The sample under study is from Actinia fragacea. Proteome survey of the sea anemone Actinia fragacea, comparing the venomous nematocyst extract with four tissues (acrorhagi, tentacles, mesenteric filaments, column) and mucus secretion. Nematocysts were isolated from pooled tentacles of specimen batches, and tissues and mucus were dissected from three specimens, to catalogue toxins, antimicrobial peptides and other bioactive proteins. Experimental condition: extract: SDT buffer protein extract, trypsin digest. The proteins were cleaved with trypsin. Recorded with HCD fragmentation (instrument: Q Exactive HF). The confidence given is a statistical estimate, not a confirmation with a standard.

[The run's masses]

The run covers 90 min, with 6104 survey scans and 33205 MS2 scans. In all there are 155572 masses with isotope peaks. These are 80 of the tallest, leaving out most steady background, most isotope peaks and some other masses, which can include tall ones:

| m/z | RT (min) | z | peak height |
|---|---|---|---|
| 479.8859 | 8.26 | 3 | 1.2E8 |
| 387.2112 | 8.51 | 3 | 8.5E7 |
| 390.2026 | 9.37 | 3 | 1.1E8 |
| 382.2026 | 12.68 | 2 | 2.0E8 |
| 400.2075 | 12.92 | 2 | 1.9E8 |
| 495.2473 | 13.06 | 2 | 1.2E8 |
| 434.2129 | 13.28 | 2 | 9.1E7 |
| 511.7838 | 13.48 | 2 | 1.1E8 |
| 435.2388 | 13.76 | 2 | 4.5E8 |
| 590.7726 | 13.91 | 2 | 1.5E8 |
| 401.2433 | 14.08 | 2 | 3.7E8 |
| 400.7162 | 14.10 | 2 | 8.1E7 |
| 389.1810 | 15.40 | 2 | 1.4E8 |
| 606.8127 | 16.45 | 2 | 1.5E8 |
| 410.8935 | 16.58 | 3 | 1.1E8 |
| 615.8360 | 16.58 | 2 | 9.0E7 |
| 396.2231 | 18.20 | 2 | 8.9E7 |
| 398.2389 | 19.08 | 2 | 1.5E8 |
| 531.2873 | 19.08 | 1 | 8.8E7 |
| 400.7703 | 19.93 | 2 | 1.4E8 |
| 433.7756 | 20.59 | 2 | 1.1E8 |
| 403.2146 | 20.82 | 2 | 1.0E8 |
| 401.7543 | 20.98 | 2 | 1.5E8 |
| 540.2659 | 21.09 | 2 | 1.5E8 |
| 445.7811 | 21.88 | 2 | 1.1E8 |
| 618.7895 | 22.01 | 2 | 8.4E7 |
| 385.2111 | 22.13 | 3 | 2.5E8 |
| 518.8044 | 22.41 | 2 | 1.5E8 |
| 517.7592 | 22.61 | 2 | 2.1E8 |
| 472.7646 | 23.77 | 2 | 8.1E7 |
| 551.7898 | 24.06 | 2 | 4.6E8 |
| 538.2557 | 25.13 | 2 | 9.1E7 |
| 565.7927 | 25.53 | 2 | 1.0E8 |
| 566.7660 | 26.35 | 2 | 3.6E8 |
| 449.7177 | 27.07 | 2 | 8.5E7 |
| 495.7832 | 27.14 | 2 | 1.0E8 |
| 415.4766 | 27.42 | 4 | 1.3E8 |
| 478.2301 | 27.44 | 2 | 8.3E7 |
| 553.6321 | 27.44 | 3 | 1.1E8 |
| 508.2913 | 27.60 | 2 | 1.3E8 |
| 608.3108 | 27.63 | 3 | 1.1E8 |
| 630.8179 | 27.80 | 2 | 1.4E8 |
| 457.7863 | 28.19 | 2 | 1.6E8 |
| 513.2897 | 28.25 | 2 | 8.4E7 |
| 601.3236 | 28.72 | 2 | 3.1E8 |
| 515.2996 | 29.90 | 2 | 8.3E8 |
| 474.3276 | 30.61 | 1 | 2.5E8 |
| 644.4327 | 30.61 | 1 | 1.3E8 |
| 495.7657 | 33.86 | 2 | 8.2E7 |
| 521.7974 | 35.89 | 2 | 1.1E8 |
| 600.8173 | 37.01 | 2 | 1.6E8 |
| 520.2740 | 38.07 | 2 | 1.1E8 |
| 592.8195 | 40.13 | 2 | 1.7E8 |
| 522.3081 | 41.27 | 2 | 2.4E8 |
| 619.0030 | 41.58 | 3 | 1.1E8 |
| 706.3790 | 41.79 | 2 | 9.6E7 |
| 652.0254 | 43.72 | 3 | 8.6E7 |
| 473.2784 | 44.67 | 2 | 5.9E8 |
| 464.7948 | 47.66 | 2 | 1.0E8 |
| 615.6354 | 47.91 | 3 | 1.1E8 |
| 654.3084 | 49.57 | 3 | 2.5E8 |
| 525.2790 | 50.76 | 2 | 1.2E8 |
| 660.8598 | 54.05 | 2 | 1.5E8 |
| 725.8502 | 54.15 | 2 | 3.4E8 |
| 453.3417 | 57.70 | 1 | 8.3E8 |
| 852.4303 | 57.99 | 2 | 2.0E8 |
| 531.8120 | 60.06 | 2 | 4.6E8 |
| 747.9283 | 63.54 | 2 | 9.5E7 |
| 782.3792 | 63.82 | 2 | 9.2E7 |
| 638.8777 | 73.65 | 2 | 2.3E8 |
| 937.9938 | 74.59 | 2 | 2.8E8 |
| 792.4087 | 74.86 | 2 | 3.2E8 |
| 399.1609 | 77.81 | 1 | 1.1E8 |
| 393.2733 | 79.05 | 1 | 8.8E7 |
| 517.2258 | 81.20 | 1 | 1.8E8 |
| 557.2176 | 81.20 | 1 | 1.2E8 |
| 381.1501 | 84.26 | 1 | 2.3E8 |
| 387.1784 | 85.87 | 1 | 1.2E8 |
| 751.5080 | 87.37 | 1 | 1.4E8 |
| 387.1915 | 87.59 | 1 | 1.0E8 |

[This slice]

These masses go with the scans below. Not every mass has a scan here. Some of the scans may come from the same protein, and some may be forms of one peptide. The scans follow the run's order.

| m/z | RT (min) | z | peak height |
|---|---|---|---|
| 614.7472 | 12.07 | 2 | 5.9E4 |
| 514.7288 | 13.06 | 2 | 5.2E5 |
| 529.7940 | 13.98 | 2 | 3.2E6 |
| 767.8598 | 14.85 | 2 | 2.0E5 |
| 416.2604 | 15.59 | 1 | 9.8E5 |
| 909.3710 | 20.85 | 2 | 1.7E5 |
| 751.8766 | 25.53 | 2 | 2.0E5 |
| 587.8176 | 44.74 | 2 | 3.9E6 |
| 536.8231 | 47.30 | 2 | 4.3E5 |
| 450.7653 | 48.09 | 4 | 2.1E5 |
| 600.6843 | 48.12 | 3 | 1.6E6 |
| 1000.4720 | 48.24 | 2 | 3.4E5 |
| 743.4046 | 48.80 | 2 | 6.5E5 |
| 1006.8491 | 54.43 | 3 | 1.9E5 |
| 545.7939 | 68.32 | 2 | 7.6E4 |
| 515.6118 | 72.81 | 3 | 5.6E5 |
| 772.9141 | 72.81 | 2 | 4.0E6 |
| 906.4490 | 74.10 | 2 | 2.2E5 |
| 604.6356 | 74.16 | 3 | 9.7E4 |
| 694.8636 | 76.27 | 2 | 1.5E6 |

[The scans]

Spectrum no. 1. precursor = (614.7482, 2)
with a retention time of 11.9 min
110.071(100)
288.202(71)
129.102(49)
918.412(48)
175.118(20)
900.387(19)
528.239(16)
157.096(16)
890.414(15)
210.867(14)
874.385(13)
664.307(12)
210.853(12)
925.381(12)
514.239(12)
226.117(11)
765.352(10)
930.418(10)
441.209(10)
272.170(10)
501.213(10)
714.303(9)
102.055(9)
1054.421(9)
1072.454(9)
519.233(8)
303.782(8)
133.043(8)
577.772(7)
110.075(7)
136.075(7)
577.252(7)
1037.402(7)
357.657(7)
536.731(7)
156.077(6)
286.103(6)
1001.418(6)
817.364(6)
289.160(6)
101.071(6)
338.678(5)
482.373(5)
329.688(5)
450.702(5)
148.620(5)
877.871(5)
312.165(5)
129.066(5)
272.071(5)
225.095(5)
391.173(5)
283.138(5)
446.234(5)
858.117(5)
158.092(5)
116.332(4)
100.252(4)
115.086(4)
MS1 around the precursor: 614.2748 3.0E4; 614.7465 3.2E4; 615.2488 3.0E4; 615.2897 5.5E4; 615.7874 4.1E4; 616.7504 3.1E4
Matched peaks:
175.118,y1
664.307,y6
925.381,y8
765.352,y7
272.170,y2
102.055,imm(E)
1054.421,y9
133.043,imm(C(cam))
1037.402,y9-NH3
286.103,b3-H2O
446.234,y4
158.092,y1-NH3
Leading candidate: SSEC(+57.02)TSMSSPR (prob. 0.90)
Protein: Uncharacterized protein LOC116289304 (LOC116289304, A0A6P8H6N1, Actinia tenebrosa)

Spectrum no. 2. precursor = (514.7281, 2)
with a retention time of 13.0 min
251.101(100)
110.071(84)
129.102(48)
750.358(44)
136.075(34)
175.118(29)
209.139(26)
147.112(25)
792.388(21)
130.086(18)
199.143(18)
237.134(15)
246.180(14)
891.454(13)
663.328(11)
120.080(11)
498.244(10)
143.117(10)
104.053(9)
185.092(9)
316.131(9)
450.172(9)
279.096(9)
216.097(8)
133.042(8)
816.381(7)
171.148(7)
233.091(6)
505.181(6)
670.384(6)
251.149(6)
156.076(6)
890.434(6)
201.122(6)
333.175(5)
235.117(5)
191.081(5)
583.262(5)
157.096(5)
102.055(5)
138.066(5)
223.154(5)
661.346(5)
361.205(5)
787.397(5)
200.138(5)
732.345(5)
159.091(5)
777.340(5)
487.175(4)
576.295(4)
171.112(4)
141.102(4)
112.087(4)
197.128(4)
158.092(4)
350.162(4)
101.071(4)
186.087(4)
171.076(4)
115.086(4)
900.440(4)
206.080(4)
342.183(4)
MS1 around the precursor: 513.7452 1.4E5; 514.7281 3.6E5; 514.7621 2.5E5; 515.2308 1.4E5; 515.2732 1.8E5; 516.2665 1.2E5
Matched peaks:
251.101,a2
129.102,y1-H2O
750.358,y7
136.075,imm(Y)
147.112,y1
130.086,y1-NH3
246.180,y2
663.328,y6
279.096,b2
361.205,y3
732.345,y7-H2O
576.295,y5
Leading candidate: DYSSNTDVK (prob. 0.99)
Protein: Uncharacterized protein LOC116289304 (LOC116289304, A0A6P8H6N1, Actinia tenebrosa)

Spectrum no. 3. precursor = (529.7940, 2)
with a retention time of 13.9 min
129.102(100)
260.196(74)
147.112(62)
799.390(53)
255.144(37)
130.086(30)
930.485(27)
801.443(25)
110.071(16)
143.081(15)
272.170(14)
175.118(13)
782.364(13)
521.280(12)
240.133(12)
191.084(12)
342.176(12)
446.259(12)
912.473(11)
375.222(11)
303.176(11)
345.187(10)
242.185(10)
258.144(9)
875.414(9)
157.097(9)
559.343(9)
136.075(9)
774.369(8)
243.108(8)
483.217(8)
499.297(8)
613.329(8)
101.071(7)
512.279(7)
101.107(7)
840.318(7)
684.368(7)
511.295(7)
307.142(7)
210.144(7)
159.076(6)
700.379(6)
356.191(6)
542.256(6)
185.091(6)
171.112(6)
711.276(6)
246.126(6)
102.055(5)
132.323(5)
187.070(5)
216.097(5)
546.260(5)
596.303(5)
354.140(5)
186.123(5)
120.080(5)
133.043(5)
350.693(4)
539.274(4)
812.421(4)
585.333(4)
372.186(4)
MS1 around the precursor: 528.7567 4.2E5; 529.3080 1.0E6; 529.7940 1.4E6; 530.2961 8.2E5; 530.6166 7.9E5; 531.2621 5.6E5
Matched peaks:
129.102,y1-H2O
260.196,y2
147.112,y1
799.390,b7
130.086,y1-NH3
930.485,y8
801.443,y7
782.364,b7-NH3
521.280,precursor-NH3++
240.133,b2-H2O
446.259,y4
912.473,b8
375.222,y3
242.185,y2-H2O
258.144,b2
559.343,y5
243.108,internal-NQ
483.217,b4-NH3
613.329,b5
101.071,imm(Q)
101.107,a1
684.368,b6
159.076,internal-AD-CO
356.191,internal-NQL
102.055,imm(E)
187.070,internal-AD
596.303,b5-NH3
585.333,a5
372.186,b3
Leading candidate: KENQLADLK (prob. 0.99)
Protein: Tumor protein D54-like isoform X1 (LOC116290092, A0A6P8H936, Actinia tenebrosa)

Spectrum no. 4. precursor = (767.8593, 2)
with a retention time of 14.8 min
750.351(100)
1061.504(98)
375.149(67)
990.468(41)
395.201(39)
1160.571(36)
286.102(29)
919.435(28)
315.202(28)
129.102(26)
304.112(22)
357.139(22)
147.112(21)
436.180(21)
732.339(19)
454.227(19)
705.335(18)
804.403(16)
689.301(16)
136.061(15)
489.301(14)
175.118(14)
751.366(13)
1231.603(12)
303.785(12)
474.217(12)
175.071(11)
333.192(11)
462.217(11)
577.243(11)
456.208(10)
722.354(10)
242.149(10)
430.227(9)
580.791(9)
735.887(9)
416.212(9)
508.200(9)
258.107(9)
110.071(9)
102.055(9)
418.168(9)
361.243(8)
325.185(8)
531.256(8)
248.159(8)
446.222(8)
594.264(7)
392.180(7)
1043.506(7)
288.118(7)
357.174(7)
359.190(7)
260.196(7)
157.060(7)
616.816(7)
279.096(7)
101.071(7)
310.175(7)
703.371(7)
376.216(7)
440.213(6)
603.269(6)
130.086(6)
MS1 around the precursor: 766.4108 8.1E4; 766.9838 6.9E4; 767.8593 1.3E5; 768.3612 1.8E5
Matched peaks:
1061.504,y10
375.149,b4
990.468,y9
1160.571,y11
286.102,b3-H2O
919.435,y8
129.102,y1-H2O
304.112,b3
357.139,b4-H2O
147.112,y1
705.335,y6
804.403,y7
1231.603,y12
474.217,b5
175.071,b2
462.217,y4
577.243,y5
456.208,b5-H2O
242.149,internal-AVA
580.791,y11++
258.107,internal-AAD
102.055,imm(E)
531.256,y10++
446.222,a5
288.118,internal-SEA
357.174,internal-VAAD
157.060,b2-H2O
130.086,y1-NH3
Leading candidate: SSEAVAADVKDEGEK (prob. 0.90)
Protein: Claspin-like (LOC116292010, A0A6P8HR02, Actinia tenebrosa)

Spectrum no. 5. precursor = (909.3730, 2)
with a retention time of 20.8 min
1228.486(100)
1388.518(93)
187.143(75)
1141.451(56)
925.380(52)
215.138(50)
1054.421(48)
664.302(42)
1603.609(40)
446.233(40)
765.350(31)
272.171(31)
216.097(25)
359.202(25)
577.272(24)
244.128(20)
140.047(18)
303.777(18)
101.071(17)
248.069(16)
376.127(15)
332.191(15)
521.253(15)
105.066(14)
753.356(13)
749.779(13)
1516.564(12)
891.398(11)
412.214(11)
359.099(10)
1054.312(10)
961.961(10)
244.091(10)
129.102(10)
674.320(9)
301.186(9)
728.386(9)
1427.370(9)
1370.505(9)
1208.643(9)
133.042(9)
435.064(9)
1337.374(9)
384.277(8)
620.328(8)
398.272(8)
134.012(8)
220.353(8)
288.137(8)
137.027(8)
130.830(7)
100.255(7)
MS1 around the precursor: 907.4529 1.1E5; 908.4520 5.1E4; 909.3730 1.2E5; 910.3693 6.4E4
Relative to scan 1, this peptide measures about 589.25 Da heavier. Shared peaks include that scan's y2, y4, y6, y7, y8 and y9.
Matched peaks:
1228.486,y11
1388.518,y12
187.143,a2
1141.451,y10
925.380,y8
215.138,b2
1054.421,y9
664.302,y6
1603.609,y14
446.233,y4
765.350,y7
272.171,y2
216.097,internal-SQ
359.202,y3
577.272,y5
101.071,imm(Q)
248.069,internal-C(+57.02)S
376.127,internal-SQC(+57.02)
749.779,y13-H2O++
1516.564,y13
412.214,b4-H2O
1370.505,y12-H2O
133.042,imm(C(cam))
Leading candidate: TLSQC(+57.02)SSEC(+57.02)TSMSSPR (prob. 0.99)
Protein: Uncharacterized protein LOC116289304 (LOC116289304, A0A6P8H6N1, Actinia tenebrosa)

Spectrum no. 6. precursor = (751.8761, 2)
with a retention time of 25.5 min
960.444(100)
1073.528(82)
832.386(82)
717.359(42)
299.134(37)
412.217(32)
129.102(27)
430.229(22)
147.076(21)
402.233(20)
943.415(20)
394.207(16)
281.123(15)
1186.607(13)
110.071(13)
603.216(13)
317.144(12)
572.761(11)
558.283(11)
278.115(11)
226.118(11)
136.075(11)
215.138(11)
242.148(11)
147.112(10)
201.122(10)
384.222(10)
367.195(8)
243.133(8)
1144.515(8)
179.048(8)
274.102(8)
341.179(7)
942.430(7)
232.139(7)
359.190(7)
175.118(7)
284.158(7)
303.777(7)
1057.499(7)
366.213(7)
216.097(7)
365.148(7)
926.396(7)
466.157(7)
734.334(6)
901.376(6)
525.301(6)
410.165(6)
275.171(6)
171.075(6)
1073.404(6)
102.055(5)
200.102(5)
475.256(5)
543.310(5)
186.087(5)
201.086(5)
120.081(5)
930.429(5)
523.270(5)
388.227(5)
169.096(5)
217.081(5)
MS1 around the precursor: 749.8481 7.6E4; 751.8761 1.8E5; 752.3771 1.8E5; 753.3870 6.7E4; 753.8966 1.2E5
Matched peaks:
960.444,y10
1073.528,y11
832.386,y9
717.359,y8
299.134,b4-H2O
412.217,b5-H2O
430.229,b5
402.233,a5
943.415,y10-NH3
1186.607,y12
317.144,b4
215.138,internal-TI
242.148,internal-IQ
942.430,y10-H2O
232.139,y2
359.190,internal-GSTI
175.118,y1
216.097,b3
525.301,b6-H2O
475.256,y5
543.310,b6
186.087,internal-AN
388.227,y4
Leading candidate: AGSTIIQN(+0.98)GANSGVGR (prob. 0.99)
Protein: Enoyl-[acyl-carrier-protein] reductase, mitochondrial (LOC116288041, A0A6P8H2I7, Actinia tenebrosa)

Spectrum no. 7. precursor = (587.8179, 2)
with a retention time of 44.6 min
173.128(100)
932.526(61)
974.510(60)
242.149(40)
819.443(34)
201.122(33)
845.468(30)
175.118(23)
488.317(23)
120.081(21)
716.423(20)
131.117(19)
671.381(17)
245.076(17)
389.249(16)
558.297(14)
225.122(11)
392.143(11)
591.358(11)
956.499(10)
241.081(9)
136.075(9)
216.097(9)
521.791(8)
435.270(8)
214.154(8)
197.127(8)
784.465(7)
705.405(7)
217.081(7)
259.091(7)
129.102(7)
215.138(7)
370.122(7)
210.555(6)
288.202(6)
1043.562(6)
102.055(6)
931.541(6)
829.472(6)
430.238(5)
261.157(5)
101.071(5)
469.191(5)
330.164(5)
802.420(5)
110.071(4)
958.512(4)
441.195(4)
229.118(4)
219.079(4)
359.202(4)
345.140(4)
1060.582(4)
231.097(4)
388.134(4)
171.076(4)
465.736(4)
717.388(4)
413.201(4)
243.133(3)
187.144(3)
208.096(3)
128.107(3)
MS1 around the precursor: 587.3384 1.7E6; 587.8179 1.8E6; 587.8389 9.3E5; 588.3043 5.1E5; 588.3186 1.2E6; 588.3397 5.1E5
Matched peaks:
173.128,a2
974.510,y8
201.122,b2
845.468,y7
175.118,y1
488.317,y4
716.423,y6
389.249,y3
225.122,internal-IE-H2O
956.499,y8-H2O
241.081,internal-EE-H2O
197.127,internal-TL-H2O
259.091,internal-EE
215.138,internal-TL
370.122,internal-EEE-H2O
288.202,y2
102.055,imm(E)
330.164,b3
441.195,b4-H2O
229.118,internal-EV
231.097,internal-EE-CO
388.134,internal-EEE
243.133,internal-IE
187.144,internal-TL-CO
Leading candidate: SIEEEVVTLR (prob. 0.99)
Protein: Tumor protein D54-like isoform X1 (LOC116290092, A0A6P8H936, Actinia tenebrosa)

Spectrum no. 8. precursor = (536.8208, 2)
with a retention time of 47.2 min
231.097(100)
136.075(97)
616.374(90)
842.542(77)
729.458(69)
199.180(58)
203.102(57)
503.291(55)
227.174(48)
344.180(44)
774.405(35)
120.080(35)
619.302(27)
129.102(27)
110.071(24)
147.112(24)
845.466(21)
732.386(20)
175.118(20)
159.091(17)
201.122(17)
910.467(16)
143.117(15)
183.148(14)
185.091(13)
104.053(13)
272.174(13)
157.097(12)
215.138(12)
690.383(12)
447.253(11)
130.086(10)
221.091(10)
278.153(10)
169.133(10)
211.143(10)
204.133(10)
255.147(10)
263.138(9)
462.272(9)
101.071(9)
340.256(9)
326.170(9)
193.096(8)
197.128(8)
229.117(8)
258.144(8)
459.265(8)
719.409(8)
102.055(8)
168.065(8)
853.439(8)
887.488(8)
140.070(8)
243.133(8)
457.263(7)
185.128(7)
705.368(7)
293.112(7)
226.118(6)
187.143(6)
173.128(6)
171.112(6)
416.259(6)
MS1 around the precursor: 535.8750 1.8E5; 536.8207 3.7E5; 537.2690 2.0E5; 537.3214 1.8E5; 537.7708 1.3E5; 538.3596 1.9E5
Matched peaks:
231.097,b2
616.374,y5
842.542,y7
729.458,y6
203.102,a2
503.291,y4
344.180,b3
175.118,y1
101.071,imm(Q)
340.256,internal-LLI
326.170,b3-H2O
102.055,imm(E)
457.263,b4
416.259,y3
Leading candidate: TELLISQLR (prob. 0.99)
Protein: Dynactin subunit 1 (LOC116291280, A0A6P8HNU3, Actinia tenebrosa)

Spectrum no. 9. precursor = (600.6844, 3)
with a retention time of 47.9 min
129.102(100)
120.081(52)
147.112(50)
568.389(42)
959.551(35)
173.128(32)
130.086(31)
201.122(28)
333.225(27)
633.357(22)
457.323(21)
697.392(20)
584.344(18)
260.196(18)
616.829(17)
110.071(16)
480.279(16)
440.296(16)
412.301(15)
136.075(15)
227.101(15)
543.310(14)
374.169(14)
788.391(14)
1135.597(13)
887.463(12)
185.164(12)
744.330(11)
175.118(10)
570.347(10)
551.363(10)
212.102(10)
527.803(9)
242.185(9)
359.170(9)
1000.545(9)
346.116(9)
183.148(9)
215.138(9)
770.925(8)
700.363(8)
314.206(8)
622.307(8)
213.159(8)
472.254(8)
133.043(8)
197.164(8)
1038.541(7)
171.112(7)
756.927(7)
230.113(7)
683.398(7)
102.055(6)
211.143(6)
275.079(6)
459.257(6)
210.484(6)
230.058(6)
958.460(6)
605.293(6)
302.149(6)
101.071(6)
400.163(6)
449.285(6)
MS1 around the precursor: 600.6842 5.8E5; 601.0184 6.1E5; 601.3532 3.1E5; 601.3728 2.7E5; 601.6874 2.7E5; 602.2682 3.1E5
Matched peaks:
129.102,y1-H2O
120.081,imm(F)
147.112,y1
568.389,b5
130.086,y1-NH3
333.225,b6++
633.357,y5
697.392,b12++
584.344,b10++
260.196,y2
616.829,y10++
440.296,b4
412.301,a4
136.075,imm(Y)
374.169,internal-PEF
1135.597,y9
551.363,b5-NH3
527.803,b9++
242.185,y2-H2O
770.925,b13++
1038.541,y8
102.055,imm(E)
Leading candidate: R(+14.02)GIVKPPYELPEFIK (prob. 0.85)
Protein: Splicing factor 3B subunit 2-like isoform X1 (LOC116292718, A0A6P8HTC4, Actinia tenebrosa)

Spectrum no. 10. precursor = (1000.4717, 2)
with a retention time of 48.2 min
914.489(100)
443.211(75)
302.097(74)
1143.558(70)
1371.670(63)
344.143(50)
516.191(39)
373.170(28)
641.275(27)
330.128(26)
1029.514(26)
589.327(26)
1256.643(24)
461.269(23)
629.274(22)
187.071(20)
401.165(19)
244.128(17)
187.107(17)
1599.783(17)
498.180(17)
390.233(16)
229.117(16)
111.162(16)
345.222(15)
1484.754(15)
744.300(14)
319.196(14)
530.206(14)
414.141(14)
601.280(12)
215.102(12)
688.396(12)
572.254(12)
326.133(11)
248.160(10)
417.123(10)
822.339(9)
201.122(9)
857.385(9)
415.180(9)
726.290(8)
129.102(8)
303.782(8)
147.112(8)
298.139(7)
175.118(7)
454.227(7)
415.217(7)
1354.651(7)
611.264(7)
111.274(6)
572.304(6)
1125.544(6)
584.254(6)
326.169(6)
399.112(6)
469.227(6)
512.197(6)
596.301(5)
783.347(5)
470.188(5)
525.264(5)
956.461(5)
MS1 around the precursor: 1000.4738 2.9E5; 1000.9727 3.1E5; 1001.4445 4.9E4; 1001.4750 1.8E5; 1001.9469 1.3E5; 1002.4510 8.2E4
Matched peaks: none
Leading candidate: unidentified

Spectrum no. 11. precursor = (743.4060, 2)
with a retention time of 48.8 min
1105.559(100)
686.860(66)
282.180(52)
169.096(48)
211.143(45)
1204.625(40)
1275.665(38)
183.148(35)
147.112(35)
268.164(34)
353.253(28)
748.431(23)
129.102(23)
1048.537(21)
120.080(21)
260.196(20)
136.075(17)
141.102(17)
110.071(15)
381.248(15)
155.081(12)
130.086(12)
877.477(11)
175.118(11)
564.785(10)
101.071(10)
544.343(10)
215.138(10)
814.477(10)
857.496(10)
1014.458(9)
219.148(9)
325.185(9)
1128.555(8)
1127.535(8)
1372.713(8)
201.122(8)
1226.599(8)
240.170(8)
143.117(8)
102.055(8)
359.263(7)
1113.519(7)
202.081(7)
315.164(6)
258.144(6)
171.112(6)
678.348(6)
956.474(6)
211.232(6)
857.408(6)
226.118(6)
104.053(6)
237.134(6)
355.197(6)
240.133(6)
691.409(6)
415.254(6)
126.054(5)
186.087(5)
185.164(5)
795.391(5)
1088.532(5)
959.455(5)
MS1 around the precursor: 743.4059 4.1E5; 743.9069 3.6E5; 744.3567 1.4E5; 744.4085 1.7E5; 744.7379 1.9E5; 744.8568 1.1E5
Matched peaks:
1105.559,y11
686.860,y14++
282.180,b3
169.096,internal-PA
211.143,b2
1204.625,y12
1275.665,y13
183.148,a2
147.112,y1
268.164,internal-PAV
353.253,a4
748.431,y7
129.102,y1-H2O
1048.537,y10
120.080,imm(F)
260.196,y2
141.102,internal-PA-CO
381.248,b4
130.086,y1-NH3
877.477,y8
101.071,imm(Q)
544.343,y5
325.185,internal-PAVG
1127.535,b12
1372.713,y14
1226.599,b13
143.117,internal-AV-CO
102.055,imm(E)
359.263,y3
171.112,internal-AV
678.348,y14-NH3++
691.409,y6
186.087,internal-GQ
795.391,b9
1088.532,y11-NH3
Leading candidate: LPAVGGNEGFGQVIK (prob. 0.99)
Protein: Enoyl-[acyl-carrier-protein] reductase, mitochondrial (LOC116288041, A0A6P8H2I7, Actinia tenebrosa)

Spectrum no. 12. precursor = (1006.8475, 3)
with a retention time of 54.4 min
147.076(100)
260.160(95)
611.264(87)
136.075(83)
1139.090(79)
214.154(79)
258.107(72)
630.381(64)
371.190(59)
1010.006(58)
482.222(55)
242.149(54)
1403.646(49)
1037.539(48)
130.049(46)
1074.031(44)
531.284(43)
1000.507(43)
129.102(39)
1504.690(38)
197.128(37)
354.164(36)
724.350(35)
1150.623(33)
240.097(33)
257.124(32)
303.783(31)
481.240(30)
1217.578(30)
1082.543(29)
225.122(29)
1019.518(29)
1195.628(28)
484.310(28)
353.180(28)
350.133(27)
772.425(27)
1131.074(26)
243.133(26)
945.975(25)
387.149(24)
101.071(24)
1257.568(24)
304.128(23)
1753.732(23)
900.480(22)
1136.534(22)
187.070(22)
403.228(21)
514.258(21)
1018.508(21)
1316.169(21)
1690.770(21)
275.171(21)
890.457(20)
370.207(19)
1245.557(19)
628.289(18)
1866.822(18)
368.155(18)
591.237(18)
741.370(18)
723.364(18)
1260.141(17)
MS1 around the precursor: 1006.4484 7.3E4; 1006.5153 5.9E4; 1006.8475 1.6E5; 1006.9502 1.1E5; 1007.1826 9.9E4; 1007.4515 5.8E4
Matched peaks:
611.264,b5-NH3
1139.090,y18++
214.154,a2
258.107,internal-EQ
371.190,b3
1010.006,y16-NH3++
482.222,b4-NH3
242.149,b2
1037.539,y8
1074.031,y17-NH3++
531.284,y4
1000.507,precursor-H2O+++
129.102,y1-H2O
354.164,b3-NH3
724.350,b6-NH3
1150.623,y9
240.097,internal-EQ-H2O
257.124,internal-QQ
481.240,b4-H2O
1082.543,y17++
225.122,b2-NH3
1195.628,y19++
353.180,b3-H2O
772.425,y6
243.133,internal-LE
945.975,y15-NH3++
387.149,internal-EQE
101.071,a1
900.480,y7
403.228,y3
514.258,y4-NH3
1018.508,y16++
275.171,y2
890.457,y14++
370.207,internal-LQQ
628.289,b5
741.370,b6
723.364,b6-H2O
1260.141,y20++
Leading candidate: QLEQEILQQQLMQEQLHQQIQQQK as its M+1 isotope (prob. 0.99)
Protein: Splicing factor 3B subunit 2-like isoform X1 (LOC116292718, A0A6P8HTC4, Actinia tenebrosa)

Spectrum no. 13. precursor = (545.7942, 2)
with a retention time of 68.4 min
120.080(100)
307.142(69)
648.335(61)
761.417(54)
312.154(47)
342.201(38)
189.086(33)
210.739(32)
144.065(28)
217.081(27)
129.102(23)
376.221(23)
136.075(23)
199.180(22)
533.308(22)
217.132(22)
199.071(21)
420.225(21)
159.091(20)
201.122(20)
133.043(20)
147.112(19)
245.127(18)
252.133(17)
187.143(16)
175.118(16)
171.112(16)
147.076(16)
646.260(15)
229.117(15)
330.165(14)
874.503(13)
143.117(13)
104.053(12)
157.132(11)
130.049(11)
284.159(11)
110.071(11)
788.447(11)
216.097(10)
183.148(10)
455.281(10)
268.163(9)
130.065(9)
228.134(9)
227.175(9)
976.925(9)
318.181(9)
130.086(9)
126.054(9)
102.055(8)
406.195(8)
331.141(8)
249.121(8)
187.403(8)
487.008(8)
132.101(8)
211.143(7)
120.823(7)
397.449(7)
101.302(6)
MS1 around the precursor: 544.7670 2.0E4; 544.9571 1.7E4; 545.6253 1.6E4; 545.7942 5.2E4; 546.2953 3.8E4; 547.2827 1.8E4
Matched peaks:
307.142,y2
648.335,y5
761.417,y6
312.154,b3-H2O
342.201,internal-LID
189.086,a2
217.081,b2
129.102,y1-H2O
533.308,y4
199.071,b2-H2O
420.225,y3
133.043,imm(C(cam))
147.112,y1
330.165,b3
874.503,y7
455.281,internal-LIDL
130.086,y1-NH3
Leading candidate: DTLIDLLC(+57.02)K (prob. 0.99)
Protein: Dynactin subunit 1 (LOC116291280, A0A6P8HNU3, Actinia tenebrosa)

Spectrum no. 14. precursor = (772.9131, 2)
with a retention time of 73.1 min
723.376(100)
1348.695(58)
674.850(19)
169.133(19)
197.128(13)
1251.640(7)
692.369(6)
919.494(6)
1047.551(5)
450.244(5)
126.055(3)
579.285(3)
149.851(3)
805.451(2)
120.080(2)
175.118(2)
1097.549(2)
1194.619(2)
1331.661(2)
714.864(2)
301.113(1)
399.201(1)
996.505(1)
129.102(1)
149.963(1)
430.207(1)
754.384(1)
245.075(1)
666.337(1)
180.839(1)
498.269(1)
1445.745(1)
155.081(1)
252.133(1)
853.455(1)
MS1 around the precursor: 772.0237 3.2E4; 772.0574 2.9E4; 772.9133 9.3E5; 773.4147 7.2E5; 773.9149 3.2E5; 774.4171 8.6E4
Matched peaks:
723.376,y13++
1348.695,y12
674.850,y12++
169.133,a2
197.128,b2
1251.640,y11
692.369,y6
919.494,y8
1047.551,y9
450.244,y4
579.285,y5
805.451,y7
120.080,imm(F)
175.118,y1
1194.619,y10
1331.661,y12-NH3
714.864,y13-NH3++
399.201,internal-PPGF
430.207,internal-PGFQ
666.337,y12-NH3++
498.269,b5
1445.745,y13
155.081,internal-PG
252.133,internal-PPG
853.455,b8
Leading candidate: VPPGFQNILEGFAR (prob. 0.99)
Protein: Claspin-like (LOC116292010, A0A6P8HR02, Actinia tenebrosa)

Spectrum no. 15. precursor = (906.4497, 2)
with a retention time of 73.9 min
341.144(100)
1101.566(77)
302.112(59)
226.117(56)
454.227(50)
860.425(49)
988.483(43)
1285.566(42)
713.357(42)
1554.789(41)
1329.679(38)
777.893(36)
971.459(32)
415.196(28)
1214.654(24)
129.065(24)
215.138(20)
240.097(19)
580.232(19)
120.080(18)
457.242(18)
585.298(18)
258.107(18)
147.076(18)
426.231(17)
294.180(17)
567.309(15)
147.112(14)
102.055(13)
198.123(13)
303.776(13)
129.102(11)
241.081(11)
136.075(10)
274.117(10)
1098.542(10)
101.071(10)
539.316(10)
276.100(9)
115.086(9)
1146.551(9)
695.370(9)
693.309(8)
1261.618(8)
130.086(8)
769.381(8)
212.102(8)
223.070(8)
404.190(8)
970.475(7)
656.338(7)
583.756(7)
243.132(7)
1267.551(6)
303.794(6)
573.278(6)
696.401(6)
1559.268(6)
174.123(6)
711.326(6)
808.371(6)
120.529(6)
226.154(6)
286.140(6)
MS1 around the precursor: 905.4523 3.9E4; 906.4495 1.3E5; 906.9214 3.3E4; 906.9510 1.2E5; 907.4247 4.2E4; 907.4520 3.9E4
Matched peaks:
341.144,internal-PQD
1101.566,y9
226.117,internal-QP
454.227,internal-PQDI
860.425,y7
988.483,y8
713.357,y6
1554.789,y13
1329.679,y11
777.893,y13++
971.459,y8-NH3
1214.654,y10
129.065,internal-GA
240.097,b2-H2O
580.232,b5-H2O
120.080,imm(F)
457.242,y3
585.298,y4
258.107,b2
294.180,y2
567.309,internal-PQDII
147.112,y1
102.055,a1
198.123,internal-QP-CO
129.102,y1-H2O
241.081,b2-NH3
136.075,imm(Y)
101.071,imm(Q)
695.370,internal-PQDIIQ
693.309,b6-H2O
130.086,y1-NH3
769.381,y13-NH3++
404.190,internal-QFGA
656.338,y5
711.326,b6
Leading candidate: EQPQDIIQFGAQYFK (prob. 0.99)
Protein: Claspin-like (LOC116292010, A0A6P8HR02, Actinia tenebrosa)

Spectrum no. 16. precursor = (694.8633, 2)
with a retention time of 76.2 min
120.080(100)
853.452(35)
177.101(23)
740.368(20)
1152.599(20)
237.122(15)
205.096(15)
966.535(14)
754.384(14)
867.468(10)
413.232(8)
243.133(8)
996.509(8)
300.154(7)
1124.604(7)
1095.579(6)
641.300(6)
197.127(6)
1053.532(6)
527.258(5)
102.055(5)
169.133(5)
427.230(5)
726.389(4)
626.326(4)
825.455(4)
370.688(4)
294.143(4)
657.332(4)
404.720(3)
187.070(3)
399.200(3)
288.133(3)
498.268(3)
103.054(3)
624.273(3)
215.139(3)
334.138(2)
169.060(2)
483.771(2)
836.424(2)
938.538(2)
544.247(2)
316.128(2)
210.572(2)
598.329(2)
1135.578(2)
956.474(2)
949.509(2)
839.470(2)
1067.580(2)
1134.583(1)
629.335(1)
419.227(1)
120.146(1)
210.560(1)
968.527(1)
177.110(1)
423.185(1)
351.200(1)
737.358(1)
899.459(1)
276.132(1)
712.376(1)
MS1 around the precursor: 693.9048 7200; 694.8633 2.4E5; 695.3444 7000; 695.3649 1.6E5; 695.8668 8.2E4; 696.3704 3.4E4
Compared with scan 14, this peptide measures about 156.10 Da lighter. The peaks in common include that scan's b2, b5 and b8. Shifted by that mass: scan 14's y4 to 294.143 (y3 here), y5 to 423.185 (y4 here).
Matched peaks:
120.080,imm(F)
853.452,b8
177.101,internal-GF-CO
740.368,b7
1152.599,b11
237.122,y2
205.096,internal-GF
966.535,b9
243.133,internal-LE
300.154,internal-LEG
1124.604,a11
1095.579,b10
641.300,internal-PPGFQN
197.127,b2
527.258,internal-PPGFQ
102.055,imm(E)
169.133,a2
626.326,b6
825.455,a8
294.143,y3
657.332,internal-PGFQNI
187.070,internal-EG
399.200,internal-PPGF
498.268,b5
215.139,internal-LE-CO
334.138,internal-EGF
169.060,internal-EG-H2O
836.424,b8-NH3
938.538,a9
544.247,internal-PGFQN
316.128,internal-EGF-H2O
598.329,a6
1135.578,b11-NH3
949.509,b9-NH3
1067.580,a10
1134.583,b11-H2O
423.185,y4
351.200,b4
276.132,y3-H2O
712.376,a7
Leading candidate: VPPGFQNILEGFA (prob. 0.98)
Protein: Claspin-like (LOC116292010, A0A6P8HR02, Actinia tenebrosa)

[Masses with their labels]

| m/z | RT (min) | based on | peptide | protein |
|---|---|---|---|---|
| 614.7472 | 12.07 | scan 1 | SSEC(+57.02)TSMSSPR | Uncharacterized protein LOC116289304 (A0A6P8H6N1) |
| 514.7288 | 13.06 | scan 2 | DYSSNTDVK | Uncharacterized protein LOC116289304 (A0A6P8H6N1) |
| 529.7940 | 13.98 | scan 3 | KENQLADLK | Tumor protein D54-like isoform X1 (A0A6P8H936) |
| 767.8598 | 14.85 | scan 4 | SSEAVAADVKDEGEK | Claspin-like (A0A6P8HR02) |
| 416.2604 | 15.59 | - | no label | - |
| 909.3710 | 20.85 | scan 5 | TLSQC(+57.02)SSEC(+57.02)TSMSSPR | Uncharacterized protein LOC116289304 (A0A6P8H6N1) |
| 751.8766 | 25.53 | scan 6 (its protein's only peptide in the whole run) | AGSTIIQN(+0.98)GANSGVGR | Enoyl-[acyl-carrier-protein] reductase, mitochondrial (A0A6P8H2I7) (rests on one peptide) |
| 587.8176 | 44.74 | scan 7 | SIEEEVVTLR | Tumor protein D54-like isoform X1 (A0A6P8H936) |
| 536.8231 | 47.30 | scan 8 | TELLISQLR | Dynactin subunit 1 (A0A6P8HNU3) |
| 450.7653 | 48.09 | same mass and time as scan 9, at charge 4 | R(+14.02)GIVKPPYELPEFIK | Splicing factor 3B subunit 2-like isoform X1 (A0A6P8HTC4) |
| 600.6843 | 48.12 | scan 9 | R(+14.02)GIVKPPYELPEFIK | Splicing factor 3B subunit 2-like isoform X1 (A0A6P8HTC4) |
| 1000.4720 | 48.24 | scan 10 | no label | - |
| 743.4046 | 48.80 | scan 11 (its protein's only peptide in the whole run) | LPAVGGNEGFGQVIK | Enoyl-[acyl-carrier-protein] reductase, mitochondrial (A0A6P8H2I7) (rests on one peptide) |
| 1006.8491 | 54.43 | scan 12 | QLEQEILQQQLMQEQLHQQIQQQK as its M+1 isotope | Splicing factor 3B subunit 2-like isoform X1 (A0A6P8HTC4) |
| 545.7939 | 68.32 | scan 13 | DTLIDLLC(+57.02)K | Dynactin subunit 1 (A0A6P8HNU3) |
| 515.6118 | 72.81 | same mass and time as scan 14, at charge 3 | VPPGFQNILEGFAR | Claspin-like (A0A6P8HR02) |
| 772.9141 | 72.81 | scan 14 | VPPGFQNILEGFAR | Claspin-like (A0A6P8HR02) |
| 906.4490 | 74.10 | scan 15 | EQPQDIIQFGAQYFK | Claspin-like (A0A6P8HR02) |
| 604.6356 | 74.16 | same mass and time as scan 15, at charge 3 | EQPQDIIQFGAQYFK | Claspin-like (A0A6P8HR02) |
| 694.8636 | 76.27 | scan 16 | VPPGFQNILEGFA | Claspin-like (A0A6P8HR02) |

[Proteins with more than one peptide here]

- Scans 1, 2 and 5: 3 peptides of Uncharacterized protein LOC116289304 (LOC116289304, A0A6P8H6N1, Actinia tenebrosa). These scans cover residues 205-213 and 218-233 of its 305 residues.
- Scans 3 and 7: 2 peptides of Tumor protein D54-like isoform X1 (LOC116290092, A0A6P8H936, Actinia tenebrosa). These scans cover residues 50-59 and 65-73 of its 217 residues.
- Scans 4, 14, 15 and 16: 4 peptides of Claspin-like (LOC116292010, A0A6P8HR02, Actinia tenebrosa). These scans cover residues 12-25, 30-44 and 190-204 of its 465 residues.
- Scans 6 and 11: 2 peptides of Enoyl-[acyl-carrier-protein] reductase, mitochondrial (LOC116288041, A0A6P8H2I7, Actinia tenebrosa). These scans cover residues 100-114 and 183-198 of its 378 residues.
- Scans 8 and 13: 2 peptides of Dynactin subunit 1 (LOC116291280, A0A6P8HNU3, Actinia tenebrosa). These scans cover residues 603-611 and 684-692 of its 828 residues.
- Scans 9 and 12: 2 peptides of Splicing factor 3B subunit 2-like isoform X1 (LOC116292718, A0A6P8HTC4, Actinia tenebrosa). These scans cover residues 176-199 and 521-535 of its 899 residues.